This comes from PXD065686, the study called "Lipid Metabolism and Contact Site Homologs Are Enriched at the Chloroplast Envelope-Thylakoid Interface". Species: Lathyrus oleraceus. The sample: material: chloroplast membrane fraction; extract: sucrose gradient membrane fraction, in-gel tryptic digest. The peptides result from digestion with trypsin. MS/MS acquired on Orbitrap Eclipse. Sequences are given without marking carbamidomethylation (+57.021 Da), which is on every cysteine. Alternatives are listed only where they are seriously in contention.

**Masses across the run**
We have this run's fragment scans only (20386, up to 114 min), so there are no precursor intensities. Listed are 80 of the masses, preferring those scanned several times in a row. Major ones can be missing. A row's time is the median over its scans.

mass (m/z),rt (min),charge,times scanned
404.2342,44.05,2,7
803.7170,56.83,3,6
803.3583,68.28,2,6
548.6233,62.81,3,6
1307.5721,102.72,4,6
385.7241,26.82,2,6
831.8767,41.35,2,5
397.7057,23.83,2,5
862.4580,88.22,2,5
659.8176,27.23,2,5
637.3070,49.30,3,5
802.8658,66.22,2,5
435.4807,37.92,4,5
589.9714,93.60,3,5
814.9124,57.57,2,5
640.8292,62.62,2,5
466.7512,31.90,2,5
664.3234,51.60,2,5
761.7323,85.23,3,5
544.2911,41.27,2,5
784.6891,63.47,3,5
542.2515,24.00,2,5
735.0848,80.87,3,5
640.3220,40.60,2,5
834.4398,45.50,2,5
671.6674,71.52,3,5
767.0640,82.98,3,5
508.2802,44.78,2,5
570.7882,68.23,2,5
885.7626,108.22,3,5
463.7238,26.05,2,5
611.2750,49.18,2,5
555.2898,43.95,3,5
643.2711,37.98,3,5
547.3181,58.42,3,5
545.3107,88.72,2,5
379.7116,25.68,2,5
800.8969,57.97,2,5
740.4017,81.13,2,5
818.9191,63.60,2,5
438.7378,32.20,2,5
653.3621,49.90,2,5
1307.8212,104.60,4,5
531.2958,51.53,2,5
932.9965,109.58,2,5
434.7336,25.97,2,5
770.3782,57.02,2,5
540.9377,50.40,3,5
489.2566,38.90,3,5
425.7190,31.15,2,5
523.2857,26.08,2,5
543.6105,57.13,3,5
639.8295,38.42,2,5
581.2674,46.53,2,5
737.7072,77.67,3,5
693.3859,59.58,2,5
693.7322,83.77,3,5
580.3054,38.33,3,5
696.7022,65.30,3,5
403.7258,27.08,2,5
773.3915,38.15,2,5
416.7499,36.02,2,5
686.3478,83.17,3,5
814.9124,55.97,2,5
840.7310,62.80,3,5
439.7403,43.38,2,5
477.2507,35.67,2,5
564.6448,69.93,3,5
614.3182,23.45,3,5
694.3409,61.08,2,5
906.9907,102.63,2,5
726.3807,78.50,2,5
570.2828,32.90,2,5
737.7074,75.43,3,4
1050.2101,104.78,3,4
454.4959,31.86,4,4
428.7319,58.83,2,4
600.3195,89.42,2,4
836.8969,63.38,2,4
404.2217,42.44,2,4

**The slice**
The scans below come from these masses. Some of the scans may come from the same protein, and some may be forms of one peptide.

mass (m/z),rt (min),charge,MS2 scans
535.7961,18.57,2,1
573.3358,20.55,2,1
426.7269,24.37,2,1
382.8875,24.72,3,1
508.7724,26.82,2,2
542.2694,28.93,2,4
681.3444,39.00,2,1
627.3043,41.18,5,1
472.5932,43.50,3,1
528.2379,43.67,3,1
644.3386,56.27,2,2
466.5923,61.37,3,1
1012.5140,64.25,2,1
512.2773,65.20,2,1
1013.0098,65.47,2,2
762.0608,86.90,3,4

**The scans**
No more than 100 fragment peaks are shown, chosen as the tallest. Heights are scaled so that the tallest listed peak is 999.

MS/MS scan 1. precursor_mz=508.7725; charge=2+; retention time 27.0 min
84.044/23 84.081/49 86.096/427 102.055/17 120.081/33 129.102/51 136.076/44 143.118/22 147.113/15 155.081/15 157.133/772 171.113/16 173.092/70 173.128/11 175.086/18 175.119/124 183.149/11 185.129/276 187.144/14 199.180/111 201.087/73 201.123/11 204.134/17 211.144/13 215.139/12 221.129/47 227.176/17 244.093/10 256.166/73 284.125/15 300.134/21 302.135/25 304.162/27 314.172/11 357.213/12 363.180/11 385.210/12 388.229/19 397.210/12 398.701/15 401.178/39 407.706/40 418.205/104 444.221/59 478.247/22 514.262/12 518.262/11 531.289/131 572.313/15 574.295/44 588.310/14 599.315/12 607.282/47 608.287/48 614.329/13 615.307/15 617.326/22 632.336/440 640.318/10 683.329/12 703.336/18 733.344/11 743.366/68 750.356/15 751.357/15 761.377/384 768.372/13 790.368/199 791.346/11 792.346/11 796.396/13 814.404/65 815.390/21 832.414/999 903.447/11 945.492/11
Interpreted peaks:
mz,ion
832.414,y7
157.133,a2
632.336,y5
86.096,imm L/I
761.377,y6
185.129,b2
531.289,y4
175.119,y1
418.205,y3
256.166,b3
201.087,internal-AE
173.092,internal-AE-CO
743.366,y6-H2O
814.404,y7-H2O
407.706,y7-H2O++
401.178,y3-NH3
304.162,y2
302.135,internal-AET
84.044,imm E-H2O
815.390,y7-NH3
102.055,imm E
284.125,internal-AET-H2O
615.307,y5-NH3
187.144,internal-TL-CO
614.329,y5-H2O
385.210,b4
215.139,internal-TL
357.213,a4
514.262,y4-NH3
945.492,y8
314.172,internal-LAE
244.093,internal-NE
Peptide call: ALAETLNER
Match probability: 99%
Probable second peptide in the scan: LISEADVNR (2+, m/z 508.77): b2 227.176, y3 388.229, y5 574.295, y6 703.336, y7 790.368, y8 903.447

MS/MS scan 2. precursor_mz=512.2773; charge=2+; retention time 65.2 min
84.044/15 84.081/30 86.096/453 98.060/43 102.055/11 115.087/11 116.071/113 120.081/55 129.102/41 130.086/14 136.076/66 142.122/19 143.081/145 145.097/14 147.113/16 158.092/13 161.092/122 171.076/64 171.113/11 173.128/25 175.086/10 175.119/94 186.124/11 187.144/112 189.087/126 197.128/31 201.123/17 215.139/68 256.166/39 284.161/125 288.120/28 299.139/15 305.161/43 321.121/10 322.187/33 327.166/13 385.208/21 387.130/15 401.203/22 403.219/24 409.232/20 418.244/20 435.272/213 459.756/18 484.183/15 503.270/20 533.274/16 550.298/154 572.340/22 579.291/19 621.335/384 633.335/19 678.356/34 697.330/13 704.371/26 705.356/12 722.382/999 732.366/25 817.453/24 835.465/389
Interpreted peaks:
mz,ion
722.382,y6
86.096,imm L/I
835.465,y7
621.335,y5
435.272,y3
550.298,y4
189.087,b2
284.161,b3-H2O
161.092,a2
187.144,internal-TI-CO
175.119,y1
215.139,internal-TI
171.076,b2-H2O
120.081,imm F
305.161,y2-NH3
322.187,y2
197.128,internal-TI-H2O
288.120,internal-TAD
704.371,y6-H2O
403.219,b4
817.453,y7-H2O
401.203,internal-ITAD
385.208,b4-H2O
409.232,y7-H2O++
503.270,p-H2O++
459.756,y8-H2O++
533.274,y4-NH3
158.092,y1-NH3
705.356,y6-NH3
Peptide call: STITADLFR
Match probability: 99%

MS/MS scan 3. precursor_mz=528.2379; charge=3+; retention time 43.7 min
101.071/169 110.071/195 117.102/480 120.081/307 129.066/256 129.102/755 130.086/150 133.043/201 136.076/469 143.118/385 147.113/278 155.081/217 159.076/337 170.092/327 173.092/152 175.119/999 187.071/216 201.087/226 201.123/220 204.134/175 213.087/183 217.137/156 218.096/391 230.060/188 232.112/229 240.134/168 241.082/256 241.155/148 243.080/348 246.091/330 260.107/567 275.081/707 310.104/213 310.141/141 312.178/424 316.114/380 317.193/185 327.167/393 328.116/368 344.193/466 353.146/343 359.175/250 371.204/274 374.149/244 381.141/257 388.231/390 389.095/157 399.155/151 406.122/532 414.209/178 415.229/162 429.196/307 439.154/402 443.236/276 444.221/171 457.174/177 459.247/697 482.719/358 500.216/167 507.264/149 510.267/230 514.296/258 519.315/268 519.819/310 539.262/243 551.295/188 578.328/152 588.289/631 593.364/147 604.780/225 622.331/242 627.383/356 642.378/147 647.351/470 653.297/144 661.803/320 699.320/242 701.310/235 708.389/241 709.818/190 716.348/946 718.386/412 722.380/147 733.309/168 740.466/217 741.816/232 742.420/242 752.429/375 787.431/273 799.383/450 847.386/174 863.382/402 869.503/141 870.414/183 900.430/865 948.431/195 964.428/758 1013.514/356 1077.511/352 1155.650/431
Interpreted peaks: nothing assigned
Peptide call: unknown
Several fragments fit a peptide of similar m/z: VCNMLTM[+15.9949]QEFHR (3+, m/z 527.90): y1 175.119, b2 260.107, y2 312.178, b3 374.149, y3 459.247, y4 588.289, y5 716.348, y6 863.382, y7 964.428, y8 1077.511

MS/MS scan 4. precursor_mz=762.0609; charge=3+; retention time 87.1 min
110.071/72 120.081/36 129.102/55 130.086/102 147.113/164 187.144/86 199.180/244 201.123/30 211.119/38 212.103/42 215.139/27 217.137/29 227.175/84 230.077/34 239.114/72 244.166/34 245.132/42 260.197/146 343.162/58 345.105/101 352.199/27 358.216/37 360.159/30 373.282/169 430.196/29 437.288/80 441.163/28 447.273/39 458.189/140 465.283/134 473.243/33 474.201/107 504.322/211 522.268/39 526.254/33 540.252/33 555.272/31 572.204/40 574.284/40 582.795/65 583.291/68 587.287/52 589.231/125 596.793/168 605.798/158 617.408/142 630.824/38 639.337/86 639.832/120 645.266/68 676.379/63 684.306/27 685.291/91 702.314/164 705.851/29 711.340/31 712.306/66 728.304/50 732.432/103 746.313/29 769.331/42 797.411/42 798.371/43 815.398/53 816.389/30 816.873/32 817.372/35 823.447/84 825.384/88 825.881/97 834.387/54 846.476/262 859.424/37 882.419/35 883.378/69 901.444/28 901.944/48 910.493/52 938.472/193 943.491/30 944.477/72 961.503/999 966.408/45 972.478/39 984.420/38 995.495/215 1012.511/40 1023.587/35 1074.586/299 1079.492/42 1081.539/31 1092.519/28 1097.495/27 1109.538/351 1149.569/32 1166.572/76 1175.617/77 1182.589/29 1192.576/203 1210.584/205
Interpreted peaks: nothing assigned
Peptide call: no confident match
Several fragments fit a peptide of similar m/z: IITHPNFNGNTLDNDIMLIK (3+, m/z 761.73): y1 147.113, b2 227.175, y2 260.197, y3 373.282, b4 465.283, y4 504.322, y5 617.408, b6 676.379, y6 732.432, b7 823.447, y7 846.476, y8 961.503, y9 1074.586

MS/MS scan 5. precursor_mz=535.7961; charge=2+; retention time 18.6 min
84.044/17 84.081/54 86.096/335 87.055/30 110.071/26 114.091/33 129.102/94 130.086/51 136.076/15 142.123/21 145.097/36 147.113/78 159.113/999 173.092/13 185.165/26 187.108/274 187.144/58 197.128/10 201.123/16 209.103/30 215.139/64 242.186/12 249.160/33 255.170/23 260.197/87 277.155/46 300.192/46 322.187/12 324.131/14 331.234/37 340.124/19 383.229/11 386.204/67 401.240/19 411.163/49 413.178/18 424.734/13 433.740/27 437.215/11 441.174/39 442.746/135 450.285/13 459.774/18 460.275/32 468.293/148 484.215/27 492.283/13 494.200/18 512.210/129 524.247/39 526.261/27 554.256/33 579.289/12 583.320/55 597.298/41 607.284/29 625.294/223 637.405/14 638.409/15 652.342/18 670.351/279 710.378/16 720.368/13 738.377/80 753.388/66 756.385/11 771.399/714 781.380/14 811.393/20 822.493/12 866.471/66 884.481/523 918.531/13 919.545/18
Interpreted peaks:
mz,ion
159.113,a2
771.399,y7
884.481,y8
86.096,imm L/I
670.351,y6
187.108,b2
468.293,y4
442.746,y8++
129.102,y1-H2O
260.197,y2
147.113,y1
386.204,y7++
753.388,y7-H2O
866.471,y8-H2O
215.139,internal-IT
187.144,internal-IT-CO
583.320,y5
84.081,imm K-NH3
130.086,y1-NH3
411.163,internal-SDHA
300.192,b3
441.174,internal-TSDH
331.234,y3
209.103,internal-HA
433.740,y8-H2O++
110.071,imm H
811.393,b8
401.240,b4
340.124,internal-SDH
652.342,y6-H2O
324.131,internal-DHA
450.285,y4-H2O
492.283,y9++
242.186,y2-H2O
322.187,internal-HAL
383.229,b4-H2O
437.215,internal-DHAL
197.128,internal-IT-H2O
Peptide call: SVITSDHALK
Match probability: 99%

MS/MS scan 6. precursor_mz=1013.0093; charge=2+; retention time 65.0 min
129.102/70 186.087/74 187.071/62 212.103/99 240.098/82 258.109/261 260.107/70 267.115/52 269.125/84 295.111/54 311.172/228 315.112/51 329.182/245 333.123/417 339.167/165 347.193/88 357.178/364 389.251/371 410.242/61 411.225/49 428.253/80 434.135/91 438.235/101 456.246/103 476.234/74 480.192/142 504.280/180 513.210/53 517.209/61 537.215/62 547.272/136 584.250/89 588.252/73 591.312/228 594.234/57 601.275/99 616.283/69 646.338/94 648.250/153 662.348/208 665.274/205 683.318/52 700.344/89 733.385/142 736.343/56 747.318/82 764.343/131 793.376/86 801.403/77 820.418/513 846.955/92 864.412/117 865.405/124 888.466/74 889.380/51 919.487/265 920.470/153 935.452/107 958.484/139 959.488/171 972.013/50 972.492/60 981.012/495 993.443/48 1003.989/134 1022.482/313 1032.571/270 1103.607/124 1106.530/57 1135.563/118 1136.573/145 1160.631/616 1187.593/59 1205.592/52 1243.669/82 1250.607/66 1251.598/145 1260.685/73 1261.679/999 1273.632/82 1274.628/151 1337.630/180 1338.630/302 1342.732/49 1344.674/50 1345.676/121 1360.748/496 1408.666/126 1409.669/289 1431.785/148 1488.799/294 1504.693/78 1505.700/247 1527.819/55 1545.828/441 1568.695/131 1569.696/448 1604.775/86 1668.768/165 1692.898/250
Interpreted peaks:
mz,ion
1261.679,y13
1160.631,y12
820.418,y8
1360.748,y14
981.012,p-CH4SO++
1545.828,y17
333.123,b3
389.251,y3
1488.799,y16
1032.571,y10
919.487,y9
1692.898,y18
329.182,internal-GAVT
591.312,y5
662.348,y6
665.274,b7
504.280,y4
648.250,b7-NH3
920.470,y19++
1274.628,b14-H2O
1431.785,y15
480.192,b4
733.385,y7
764.343,b8
1103.607,y11
601.275,b7-CH4SO
846.955,y18++
700.344,b8-CH4SO
269.125,b3-CH4SO
747.318,b8-NH3
1243.669,y13-H2O
888.466,y19-CH4SO++
186.087,b2
129.102,y1-H2O
537.215,b5
1187.593,b13-H2O
1106.530,b12
594.234,b6
736.343,a8
1527.819,y17-H2O
295.111,internal-M[+15.9949]F
1205.592,b13
267.115,internal-M[+15.9949]F-CO
315.112,b3-H2O
1342.732,y14-H2O
993.443,b11
Peptide call: NAM[+15.9949]FGGAVTGALVSAASN[+0.9840]NKK
Match probability: 98%

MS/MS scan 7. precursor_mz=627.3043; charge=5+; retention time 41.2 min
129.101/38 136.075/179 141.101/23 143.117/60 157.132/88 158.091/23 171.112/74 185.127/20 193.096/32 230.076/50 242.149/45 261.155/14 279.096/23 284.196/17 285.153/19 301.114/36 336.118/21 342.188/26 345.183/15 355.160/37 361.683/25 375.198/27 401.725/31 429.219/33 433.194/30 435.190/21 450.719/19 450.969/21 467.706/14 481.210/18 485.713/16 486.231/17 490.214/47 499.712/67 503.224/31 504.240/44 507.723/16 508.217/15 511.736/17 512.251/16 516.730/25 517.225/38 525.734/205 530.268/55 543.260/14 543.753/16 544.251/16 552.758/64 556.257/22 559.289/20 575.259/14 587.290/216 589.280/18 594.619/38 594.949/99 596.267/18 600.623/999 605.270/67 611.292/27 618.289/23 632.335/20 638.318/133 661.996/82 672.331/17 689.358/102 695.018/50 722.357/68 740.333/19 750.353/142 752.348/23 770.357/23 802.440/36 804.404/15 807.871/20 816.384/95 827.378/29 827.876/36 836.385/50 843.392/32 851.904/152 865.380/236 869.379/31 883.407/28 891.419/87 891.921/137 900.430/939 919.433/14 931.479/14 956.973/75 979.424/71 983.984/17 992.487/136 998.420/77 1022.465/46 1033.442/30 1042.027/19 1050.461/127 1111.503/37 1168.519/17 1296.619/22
Interpreted peaks: nothing assigned
Peptide call: unknown

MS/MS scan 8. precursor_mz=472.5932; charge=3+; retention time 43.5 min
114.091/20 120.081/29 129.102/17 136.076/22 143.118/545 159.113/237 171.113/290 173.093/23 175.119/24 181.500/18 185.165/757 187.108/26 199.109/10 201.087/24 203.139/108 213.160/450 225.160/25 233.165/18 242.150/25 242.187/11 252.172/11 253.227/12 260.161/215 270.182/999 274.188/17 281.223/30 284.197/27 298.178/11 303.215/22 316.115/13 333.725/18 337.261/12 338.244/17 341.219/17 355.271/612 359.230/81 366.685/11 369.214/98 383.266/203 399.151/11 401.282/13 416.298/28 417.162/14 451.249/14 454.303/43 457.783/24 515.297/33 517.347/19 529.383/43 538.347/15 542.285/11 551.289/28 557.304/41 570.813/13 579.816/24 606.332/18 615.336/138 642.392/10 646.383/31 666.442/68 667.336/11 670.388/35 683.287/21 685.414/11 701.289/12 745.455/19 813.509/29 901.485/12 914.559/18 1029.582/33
Interpreted peaks:
mz,ion
159.113,a2
615.336,y10++
666.442,y5
529.383,y4
515.297,y8++
1029.582,y8
813.509,y6
120.081,imm F
416.298,y3
187.108,b2
457.783,y7++
579.816,y9++
303.215,y2
333.725,y5++
914.559,y7
606.332,y10-H2O++
129.102,y1-H2O
570.813,y9-H2O++
Peptide call: SVAEDTFHIIRK
Match probability: 90%
Probable second peptide in the scan: TRVEAIVETIKR (3+, m/z 472.28): y1 175.119, y4 517.347, b5 557.304, b6 670.388, y6 745.455

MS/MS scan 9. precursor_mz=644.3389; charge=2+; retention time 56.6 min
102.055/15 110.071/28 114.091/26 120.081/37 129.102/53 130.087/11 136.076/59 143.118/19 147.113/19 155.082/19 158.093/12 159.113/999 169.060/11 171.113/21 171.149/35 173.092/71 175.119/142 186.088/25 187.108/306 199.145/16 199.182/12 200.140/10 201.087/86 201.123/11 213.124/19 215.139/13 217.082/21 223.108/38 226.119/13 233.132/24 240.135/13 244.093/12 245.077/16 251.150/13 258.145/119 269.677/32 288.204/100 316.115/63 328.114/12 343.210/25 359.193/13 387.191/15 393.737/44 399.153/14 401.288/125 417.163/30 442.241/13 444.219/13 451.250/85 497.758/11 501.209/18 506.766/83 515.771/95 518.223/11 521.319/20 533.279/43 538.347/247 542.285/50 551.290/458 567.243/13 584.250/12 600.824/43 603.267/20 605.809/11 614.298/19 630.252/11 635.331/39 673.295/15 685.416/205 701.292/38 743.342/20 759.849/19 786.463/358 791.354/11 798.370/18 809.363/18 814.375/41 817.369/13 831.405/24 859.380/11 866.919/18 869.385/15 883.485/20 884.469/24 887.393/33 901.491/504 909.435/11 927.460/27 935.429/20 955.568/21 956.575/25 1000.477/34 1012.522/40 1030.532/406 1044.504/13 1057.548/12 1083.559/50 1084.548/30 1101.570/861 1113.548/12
Compared with scan 8, the neutral mass is about 128.09 Da lighter. The peaks in common include that scan's b2. Shifted by that mass: scan 8's y2 to 175.119 (y1 here), y3 to 288.204 (y2 here), y4 to 401.288 (y3 here), y5 to 538.347 (y4 here), y6 to 685.416 (y5 here).
Interpreted peaks:
mz,ion
159.113,a2
1101.570,y9
901.491,y7
551.290,y9++
1030.532,y8
786.463,y6
187.108,b2
538.347,y4
685.416,y5
175.119,y1
401.288,y3
258.145,b3
288.204,y2
515.771,y8++
201.087,internal-AE
451.250,y7++
506.766,y8-H2O++
173.092,internal-AE-CO
316.115,internal-AED
1083.559,y9-H2O
542.285,y9-H2O++
393.737,y6++
600.824,y10++
1012.522,y8-H2O
635.331,p-H2O++
120.081,imm F
1000.477,b9
887.393,b8
417.163,internal-AEDT
1084.548,y9-NH3
110.071,imm H
343.210,y5++
884.469,y7-NH3
217.082,internal-DT
171.113,internal-VA
521.319,y4-NH3
883.485,y7-H2O
603.267,b6
143.118,internal-VA-CO
501.209,internal-DTFH
245.077,internal-ED
387.191,b4
869.385,b8-H2O
102.055,imm E
442.241,y7-H2O++
240.135,b3-H2O
359.193,a4
251.150,internal-HI
158.093,y1-NH3
Peptide call: SVAEDTFHIIR
Match probability: 99%

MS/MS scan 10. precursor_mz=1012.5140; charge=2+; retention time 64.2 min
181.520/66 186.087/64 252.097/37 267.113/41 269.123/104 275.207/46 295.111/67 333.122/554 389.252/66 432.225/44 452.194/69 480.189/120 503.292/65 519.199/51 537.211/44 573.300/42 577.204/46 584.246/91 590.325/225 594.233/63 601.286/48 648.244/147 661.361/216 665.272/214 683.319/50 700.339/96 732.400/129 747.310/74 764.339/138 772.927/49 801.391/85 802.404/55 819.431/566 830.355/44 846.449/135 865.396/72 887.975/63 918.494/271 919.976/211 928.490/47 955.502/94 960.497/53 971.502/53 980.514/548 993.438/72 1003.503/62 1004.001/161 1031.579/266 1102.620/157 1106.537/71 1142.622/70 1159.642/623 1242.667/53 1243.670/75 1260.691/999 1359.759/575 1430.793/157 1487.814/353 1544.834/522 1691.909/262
Compared with scan 6, the neutral mass is about 0.99 Da lighter. The peaks in common include scan 6's b4, b5, b6, b7, b8, b11, b12 and y3. Moved by the same mass: that scan's y4 to 503.292, y5 to 590.325, y6 to 661.361, y7 to 732.400, y8 to 819.431.
Interpreted peaks:
mz,ion
1260.691,y13
1159.642,y12
1359.759,y14
819.431,y8
333.122,b3
980.514,p-CH4SO++
1544.834,y17
1487.814,y16
918.494,y9
1031.579,y10
1691.909,y18
590.325,y5
661.361,y6
665.272,b7
919.976,y19++
1004.001,p-NH3++
1102.620,y11
1430.793,y15
648.244,b7-NH3
764.339,b8
846.449,y18++
732.400,y7
480.189,b4
269.123,b3-CH4SO
700.339,b8-CH4SO
955.502,y20++
801.391,b9-CH4SO
1243.670,y13-NH3
747.310,b8-NH3
865.396,b9
993.438,b11
1106.537,b12
1142.622,y12-NH3
452.194,a4
295.111,internal-M[+15.9949]F
389.252,y3
503.292,y4
186.087,b2
887.975,y19-CH4SO++
594.233,b6
1003.503,p-H2O++
802.404,y8-NH3
1242.667,y13-H2O
519.199,b5-H2O
772.927,y17++
577.204,b6-NH3
275.207,y2
537.211,b5
573.300,y5-NH3
267.113,internal-M[+15.9949]F-CO
Peptide call: NAM[+15.9949]FGGAVTGALVSAASNNKK
Match probability: 99%

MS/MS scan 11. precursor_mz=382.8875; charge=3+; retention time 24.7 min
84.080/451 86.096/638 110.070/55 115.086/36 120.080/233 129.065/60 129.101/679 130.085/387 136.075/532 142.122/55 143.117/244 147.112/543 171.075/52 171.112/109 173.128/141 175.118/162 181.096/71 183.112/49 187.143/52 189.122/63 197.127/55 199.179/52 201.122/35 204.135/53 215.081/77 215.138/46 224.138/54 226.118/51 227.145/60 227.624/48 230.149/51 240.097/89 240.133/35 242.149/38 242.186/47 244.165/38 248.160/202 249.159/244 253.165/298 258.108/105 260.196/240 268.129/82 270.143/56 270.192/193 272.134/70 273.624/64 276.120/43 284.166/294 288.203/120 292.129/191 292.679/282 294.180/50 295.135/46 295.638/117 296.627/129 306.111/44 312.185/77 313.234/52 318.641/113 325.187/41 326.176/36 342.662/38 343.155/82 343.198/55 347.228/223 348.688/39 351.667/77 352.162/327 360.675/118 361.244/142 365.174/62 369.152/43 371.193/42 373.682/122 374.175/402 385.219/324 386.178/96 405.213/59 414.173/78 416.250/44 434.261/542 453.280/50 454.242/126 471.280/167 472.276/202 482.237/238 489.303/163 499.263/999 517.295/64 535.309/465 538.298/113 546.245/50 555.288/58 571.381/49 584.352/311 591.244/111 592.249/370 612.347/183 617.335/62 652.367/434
Interpreted peaks:
mz,ion
499.263,b4
129.101,y1-H2O
86.096,imm L/I
147.112,y1
434.261,y4
535.309,y5
84.080,imm K-NH3
130.085,y1-NH3
385.219,b3
584.352,a5
253.165,b2-NH3
260.196,y2
482.237,b4-NH3
347.228,y3
270.192,b2
612.347,b5
258.108,internal-TSS-H2O
386.178,internal-RN[+0.9840]N
242.186,y2-H2O
416.250,y4-H2O
276.120,internal-TSS
348.688,b6-NH3++
Peptide call: IRN[+0.9840]NLTSSLK
Match probability: 85%
Lower-ranked matches: IRNN[+0.9840]LTSSLK [10%]

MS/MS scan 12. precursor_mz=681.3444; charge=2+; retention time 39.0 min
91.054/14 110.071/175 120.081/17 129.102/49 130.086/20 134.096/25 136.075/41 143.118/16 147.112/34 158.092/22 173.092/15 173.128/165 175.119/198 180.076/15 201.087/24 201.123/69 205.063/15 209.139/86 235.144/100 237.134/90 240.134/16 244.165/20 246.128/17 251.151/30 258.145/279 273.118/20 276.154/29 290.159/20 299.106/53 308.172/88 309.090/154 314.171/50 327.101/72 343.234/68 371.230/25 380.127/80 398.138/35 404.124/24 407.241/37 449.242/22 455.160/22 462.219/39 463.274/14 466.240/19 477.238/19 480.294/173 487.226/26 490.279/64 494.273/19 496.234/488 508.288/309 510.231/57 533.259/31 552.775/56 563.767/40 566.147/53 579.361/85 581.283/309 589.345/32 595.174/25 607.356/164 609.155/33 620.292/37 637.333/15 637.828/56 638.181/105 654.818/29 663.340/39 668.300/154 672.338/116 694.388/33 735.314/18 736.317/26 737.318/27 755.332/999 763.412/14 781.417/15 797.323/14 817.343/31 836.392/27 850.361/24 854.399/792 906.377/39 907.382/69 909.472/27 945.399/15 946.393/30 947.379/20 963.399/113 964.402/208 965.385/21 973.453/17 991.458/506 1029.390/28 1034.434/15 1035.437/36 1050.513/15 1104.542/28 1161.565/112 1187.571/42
Interpreted peaks:
mz,ion
755.332,y7
854.399,y8
991.458,y9
496.234,y9++
581.283,y11++
508.288,b5
258.145,b3
175.119,y1
110.071,imm H
480.294,a5
173.128,a2
607.356,b6
668.300,y6
672.338,p-H2O++
1161.565,y11
237.134,internal-HV
308.172,internal-GLH
209.139,internal-HV-CO
579.361,a6
201.123,b2
343.234,a4
490.279,b5-H2O
510.231,y4
552.775,y10++
637.828,y12++
1187.571,b12
136.075,imm Y
407.241,internal-GLHV
694.388,b7
589.345,b6-H2O
251.151,internal-LH
1104.542,y10
909.472,b10
737.318,y7-H2O
836.392,y8-H2O
487.226,y9-H2O++
371.230,b4
158.092,y1-NH3
273.118,y2-NH3
973.453,y9-H2O
240.134,b3-H2O
781.417,b8
763.412,b8-H2O
Peptide call: SLGLHVSSAGYDR
Match probability: 99%

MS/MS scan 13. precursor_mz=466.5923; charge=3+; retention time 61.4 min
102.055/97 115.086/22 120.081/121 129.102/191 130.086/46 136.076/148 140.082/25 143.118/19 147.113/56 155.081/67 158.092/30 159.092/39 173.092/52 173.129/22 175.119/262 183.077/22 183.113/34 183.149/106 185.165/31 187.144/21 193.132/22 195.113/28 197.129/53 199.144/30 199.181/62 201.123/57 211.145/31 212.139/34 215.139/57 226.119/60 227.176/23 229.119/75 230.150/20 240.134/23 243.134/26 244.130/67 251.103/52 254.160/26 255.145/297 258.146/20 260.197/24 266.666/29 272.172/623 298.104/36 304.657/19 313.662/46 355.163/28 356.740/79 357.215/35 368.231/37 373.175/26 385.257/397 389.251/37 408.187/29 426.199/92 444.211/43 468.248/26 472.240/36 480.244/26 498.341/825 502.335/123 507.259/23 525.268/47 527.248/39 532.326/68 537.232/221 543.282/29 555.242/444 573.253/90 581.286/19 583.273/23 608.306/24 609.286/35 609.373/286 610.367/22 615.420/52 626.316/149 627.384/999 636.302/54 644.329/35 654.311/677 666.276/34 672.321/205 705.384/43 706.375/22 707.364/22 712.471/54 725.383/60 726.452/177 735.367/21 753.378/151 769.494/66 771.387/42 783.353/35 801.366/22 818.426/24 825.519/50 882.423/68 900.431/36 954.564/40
Interpreted peaks:
mz,ion
627.384,y5
498.341,y4
654.311,b6-H2O
272.172,y2
555.242,b5-H2O
385.257,y3
255.145,y2-NH3
609.373,y5-H2O
175.119,y1
672.321,b6
726.452,y6
753.378,b7-H2O
183.149,internal-LP-CO
102.055,a1
426.199,b4-H2O
573.253,b5
229.119,internal-EV
882.423,b8-H2O
244.130,internal-DK
199.181,internal-LL-CO
215.139,internal-EL-CO
201.123,internal-EV-CO
173.092,a2
825.519,y7
444.211,b4
771.387,b7
954.564,y8
368.231,y3-NH3
298.104,b3-H2O
472.240,internal-DKEV
900.431,b8
357.215,internal-KEV
644.329,a6
211.145,internal-LP
199.144,internal-VV
158.092,y1-NH3
355.163,internal-DKE-H2O
243.134,internal-EL
373.175,internal-DKE
254.160,y2-H2O
227.176,internal-LL
507.259,b9++
240.134,internal-KE-H2O
193.132,y3++
183.077,b2-H2O
230.150,internal-KE-CO
258.146,internal-KE
Peptide call: EADKEVVELLPR
Match probability: 99%

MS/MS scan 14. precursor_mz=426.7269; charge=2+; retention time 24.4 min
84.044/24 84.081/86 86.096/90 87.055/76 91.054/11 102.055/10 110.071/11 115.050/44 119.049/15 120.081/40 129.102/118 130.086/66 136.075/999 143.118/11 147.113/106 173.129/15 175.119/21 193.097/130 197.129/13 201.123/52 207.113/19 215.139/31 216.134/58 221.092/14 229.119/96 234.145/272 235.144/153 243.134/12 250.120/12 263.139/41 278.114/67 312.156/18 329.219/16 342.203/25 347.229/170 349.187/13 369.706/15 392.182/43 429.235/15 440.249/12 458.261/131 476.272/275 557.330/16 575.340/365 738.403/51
Interpreted peaks:
mz,ion
136.075,imm Y
575.340,y5
476.272,y4
234.145,y2
347.229,y3
235.144,internal-YV-CO
458.261,y4-H2O
193.097,internal-GY-CO
129.102,y1-H2O
147.113,y1
229.119,internal-VE
86.096,imm L/I
84.081,imm K-NH3
87.055,a2
278.114,b3
130.086,y1-NH3
216.134,y2-H2O
201.123,internal-LS
738.403,y6
115.050,b2
392.182,internal-YVE
263.139,internal-YV
215.139,internal-EL-CO
342.203,internal-VEL
84.044,imm E-H2O
329.219,y3-H2O
557.330,y5-H2O
173.129,internal-LS-CO
429.235,internal-VELS
369.706,y6++
221.092,internal-GY
243.134,internal-EL
250.120,a3
102.055,imm E
Peptide call: GGYVELSK
Match probability: 99%

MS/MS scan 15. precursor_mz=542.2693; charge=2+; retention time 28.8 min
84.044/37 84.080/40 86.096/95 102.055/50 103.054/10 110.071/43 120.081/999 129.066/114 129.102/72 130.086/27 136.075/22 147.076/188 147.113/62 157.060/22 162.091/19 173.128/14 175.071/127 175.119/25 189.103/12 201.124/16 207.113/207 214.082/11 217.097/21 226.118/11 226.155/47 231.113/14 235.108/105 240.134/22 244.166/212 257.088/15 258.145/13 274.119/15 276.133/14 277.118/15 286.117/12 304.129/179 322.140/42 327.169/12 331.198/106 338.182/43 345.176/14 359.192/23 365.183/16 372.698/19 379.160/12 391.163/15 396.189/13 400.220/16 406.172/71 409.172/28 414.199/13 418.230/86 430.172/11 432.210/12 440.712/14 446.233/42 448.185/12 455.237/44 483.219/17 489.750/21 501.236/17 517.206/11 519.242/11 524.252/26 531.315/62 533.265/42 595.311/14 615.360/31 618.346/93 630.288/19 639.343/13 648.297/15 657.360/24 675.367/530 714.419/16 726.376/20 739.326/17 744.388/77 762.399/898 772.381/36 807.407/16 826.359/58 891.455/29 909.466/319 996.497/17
Interpreted peaks:
mz,ion
120.081,imm F
762.399,y8
675.367,y7
909.466,y9
244.166,y2
207.113,internal-SF-CO
147.076,a2
304.129,b3-H2O
175.071,b2
331.198,y3
235.108,internal-SF
86.096,imm L/I
618.346,y6
418.230,y4
744.388,y8-H2O
129.102,y1-H2O
531.315,y5
147.113,y1
226.155,y2-H2O
455.237,y9++
533.265,p-H2O++
322.140,b3
446.233,y9-H2O++
84.080,imm K-NH3
891.455,y9-H2O
409.172,b4
130.086,y1-NH3
657.360,y7-H2O
157.060,b2-H2O
240.134,internal-GSL-H2O
489.750,y10-H2O++
217.097,internal-SF-H2O
372.698,y8-H2O++
996.497,y10
201.124,internal-SL
400.220,y4-H2O
648.297,b7-H2O
391.163,b4-H2O
173.128,internal-SL-CO
345.176,internal-SGSL
258.145,internal-GSL
379.160,internal-SFSG
448.185,b5-H2O
Peptide call: SSFSGSLSSPK
Match probability: 99%

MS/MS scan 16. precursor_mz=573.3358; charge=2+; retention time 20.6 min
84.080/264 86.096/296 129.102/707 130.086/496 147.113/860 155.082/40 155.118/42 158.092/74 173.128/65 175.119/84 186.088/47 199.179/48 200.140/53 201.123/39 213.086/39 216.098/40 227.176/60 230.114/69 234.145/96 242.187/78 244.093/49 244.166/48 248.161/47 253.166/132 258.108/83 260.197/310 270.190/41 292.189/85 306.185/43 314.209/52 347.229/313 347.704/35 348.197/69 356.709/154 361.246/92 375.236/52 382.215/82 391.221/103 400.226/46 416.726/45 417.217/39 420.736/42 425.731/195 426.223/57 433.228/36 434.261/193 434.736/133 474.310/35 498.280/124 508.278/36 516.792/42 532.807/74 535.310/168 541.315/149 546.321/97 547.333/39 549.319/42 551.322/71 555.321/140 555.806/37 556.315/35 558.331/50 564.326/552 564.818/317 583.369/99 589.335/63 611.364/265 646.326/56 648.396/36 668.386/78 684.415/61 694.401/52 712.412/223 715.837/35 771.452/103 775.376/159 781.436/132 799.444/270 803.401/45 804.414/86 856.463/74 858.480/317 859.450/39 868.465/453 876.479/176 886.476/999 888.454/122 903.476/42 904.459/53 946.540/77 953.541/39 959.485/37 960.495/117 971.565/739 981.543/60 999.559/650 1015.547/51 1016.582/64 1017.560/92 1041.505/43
Relative to scan 11, this peptide measures about 0.98 Da lighter. Recurring here: scan 11's b2, y1, y2, y3, y4 and y5. Moved by the same mass: that scan's b4 to 498.280, b5 to 611.364.
Interpreted peaks:
mz,ion
886.476,b8
147.113,y1
971.565,a9
129.102,y1-H2O
999.559,b9
564.326,p-H2O++
130.086,y1-NH3
868.465,b8-H2O
564.818,p-NH3++
858.480,a8
347.229,y3
260.197,y2
86.096,imm L/I
799.444,b7
611.364,b5
84.080,imm K-NH3
712.412,b6
434.261,y4
876.479,y8
535.310,y5
356.709,b6++
434.736,b8-H2O++
781.436,b7-H2O
253.166,b2-NH3
498.280,b4
391.221,b7-H2O++
771.452,a7
583.369,a5
242.187,y2-H2O
348.197,b6-NH3++
173.128,internal-SL-CO
684.415,a6
981.543,b9-H2O
694.401,b6-H2O
1015.547,y9-NH3
400.226,b7++
306.185,b5++
516.792,y9++
270.190,b2
859.450,y8-NH3
201.123,internal-SL
648.396,y6
508.278,y9-NH3++
347.704,b6-H2O++
Peptide call: IRNNLTSSLK
Match probability: 99%

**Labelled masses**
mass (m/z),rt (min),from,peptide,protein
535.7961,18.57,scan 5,SVITSDHALK,dihydrolipoyl dehydrogenase (A0A9D4X8H0)
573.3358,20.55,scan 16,IRNNLTSSLK,dihydrolipoyl dehydrogenase (A0A9D4X8H0)
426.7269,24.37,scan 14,GGYVELSK,Uncharacterized protein (A0A9D4VZG8)
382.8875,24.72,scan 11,IRN[+0.9840]NLTSSLK (site uncertain),dihydrolipoyl dehydrogenase (A0A9D4X8H0)
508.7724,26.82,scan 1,ALAETLNER,Uncharacterized protein (A0A9D4VX45)
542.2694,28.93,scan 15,SSFSGSLSSPK,OEP16
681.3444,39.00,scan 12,SLGLHVSSAGYDR,dihydrolipoyl dehydrogenase (A0A9D4X8H0)
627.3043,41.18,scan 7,not assigned,-
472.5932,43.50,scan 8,SVAEDTFHIIRK,OEP16
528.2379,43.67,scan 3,not assigned,-
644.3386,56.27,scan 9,SVAEDTFHIIR,OEP16
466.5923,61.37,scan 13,EADKEVVELLPR,Uncharacterized protein (A0A9D4VZG8)
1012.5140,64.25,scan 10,NAM[+15.9949]FGGAVTGALVSAASNNKK,OEP16
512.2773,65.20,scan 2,STITADLFR,Uncharacterized protein (A0A9D4VZG8)
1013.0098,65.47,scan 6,NAM[+15.9949]FGGAVTGALVSAASN[+0.9840]NKK,OEP16
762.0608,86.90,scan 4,not assigned,-

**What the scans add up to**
- Scans 2, 13 and 14: 3 peptides of Uncharacterized protein (KIW84_076883, A0A9D4VZG8). These scans cover residues 143-154, 187-195 and 284-291 of its 546 residues.
- Scans 5, 11, 12 and 16: 3 peptides of dihydrolipoyl dehydrogenase (KIW84_040884, A0A9D4X8H0). These scans cover residues 149-161, 175-184 and 237-246 of its 566 residues.
- Scans 6, 8, 9, 10 and 15: 4 peptides of Outer envelope pore protein 16, chloroplastic (OEP16, Q41050). These scans cover residues 4-14, 44-55 and 102-122 of its 146 residues.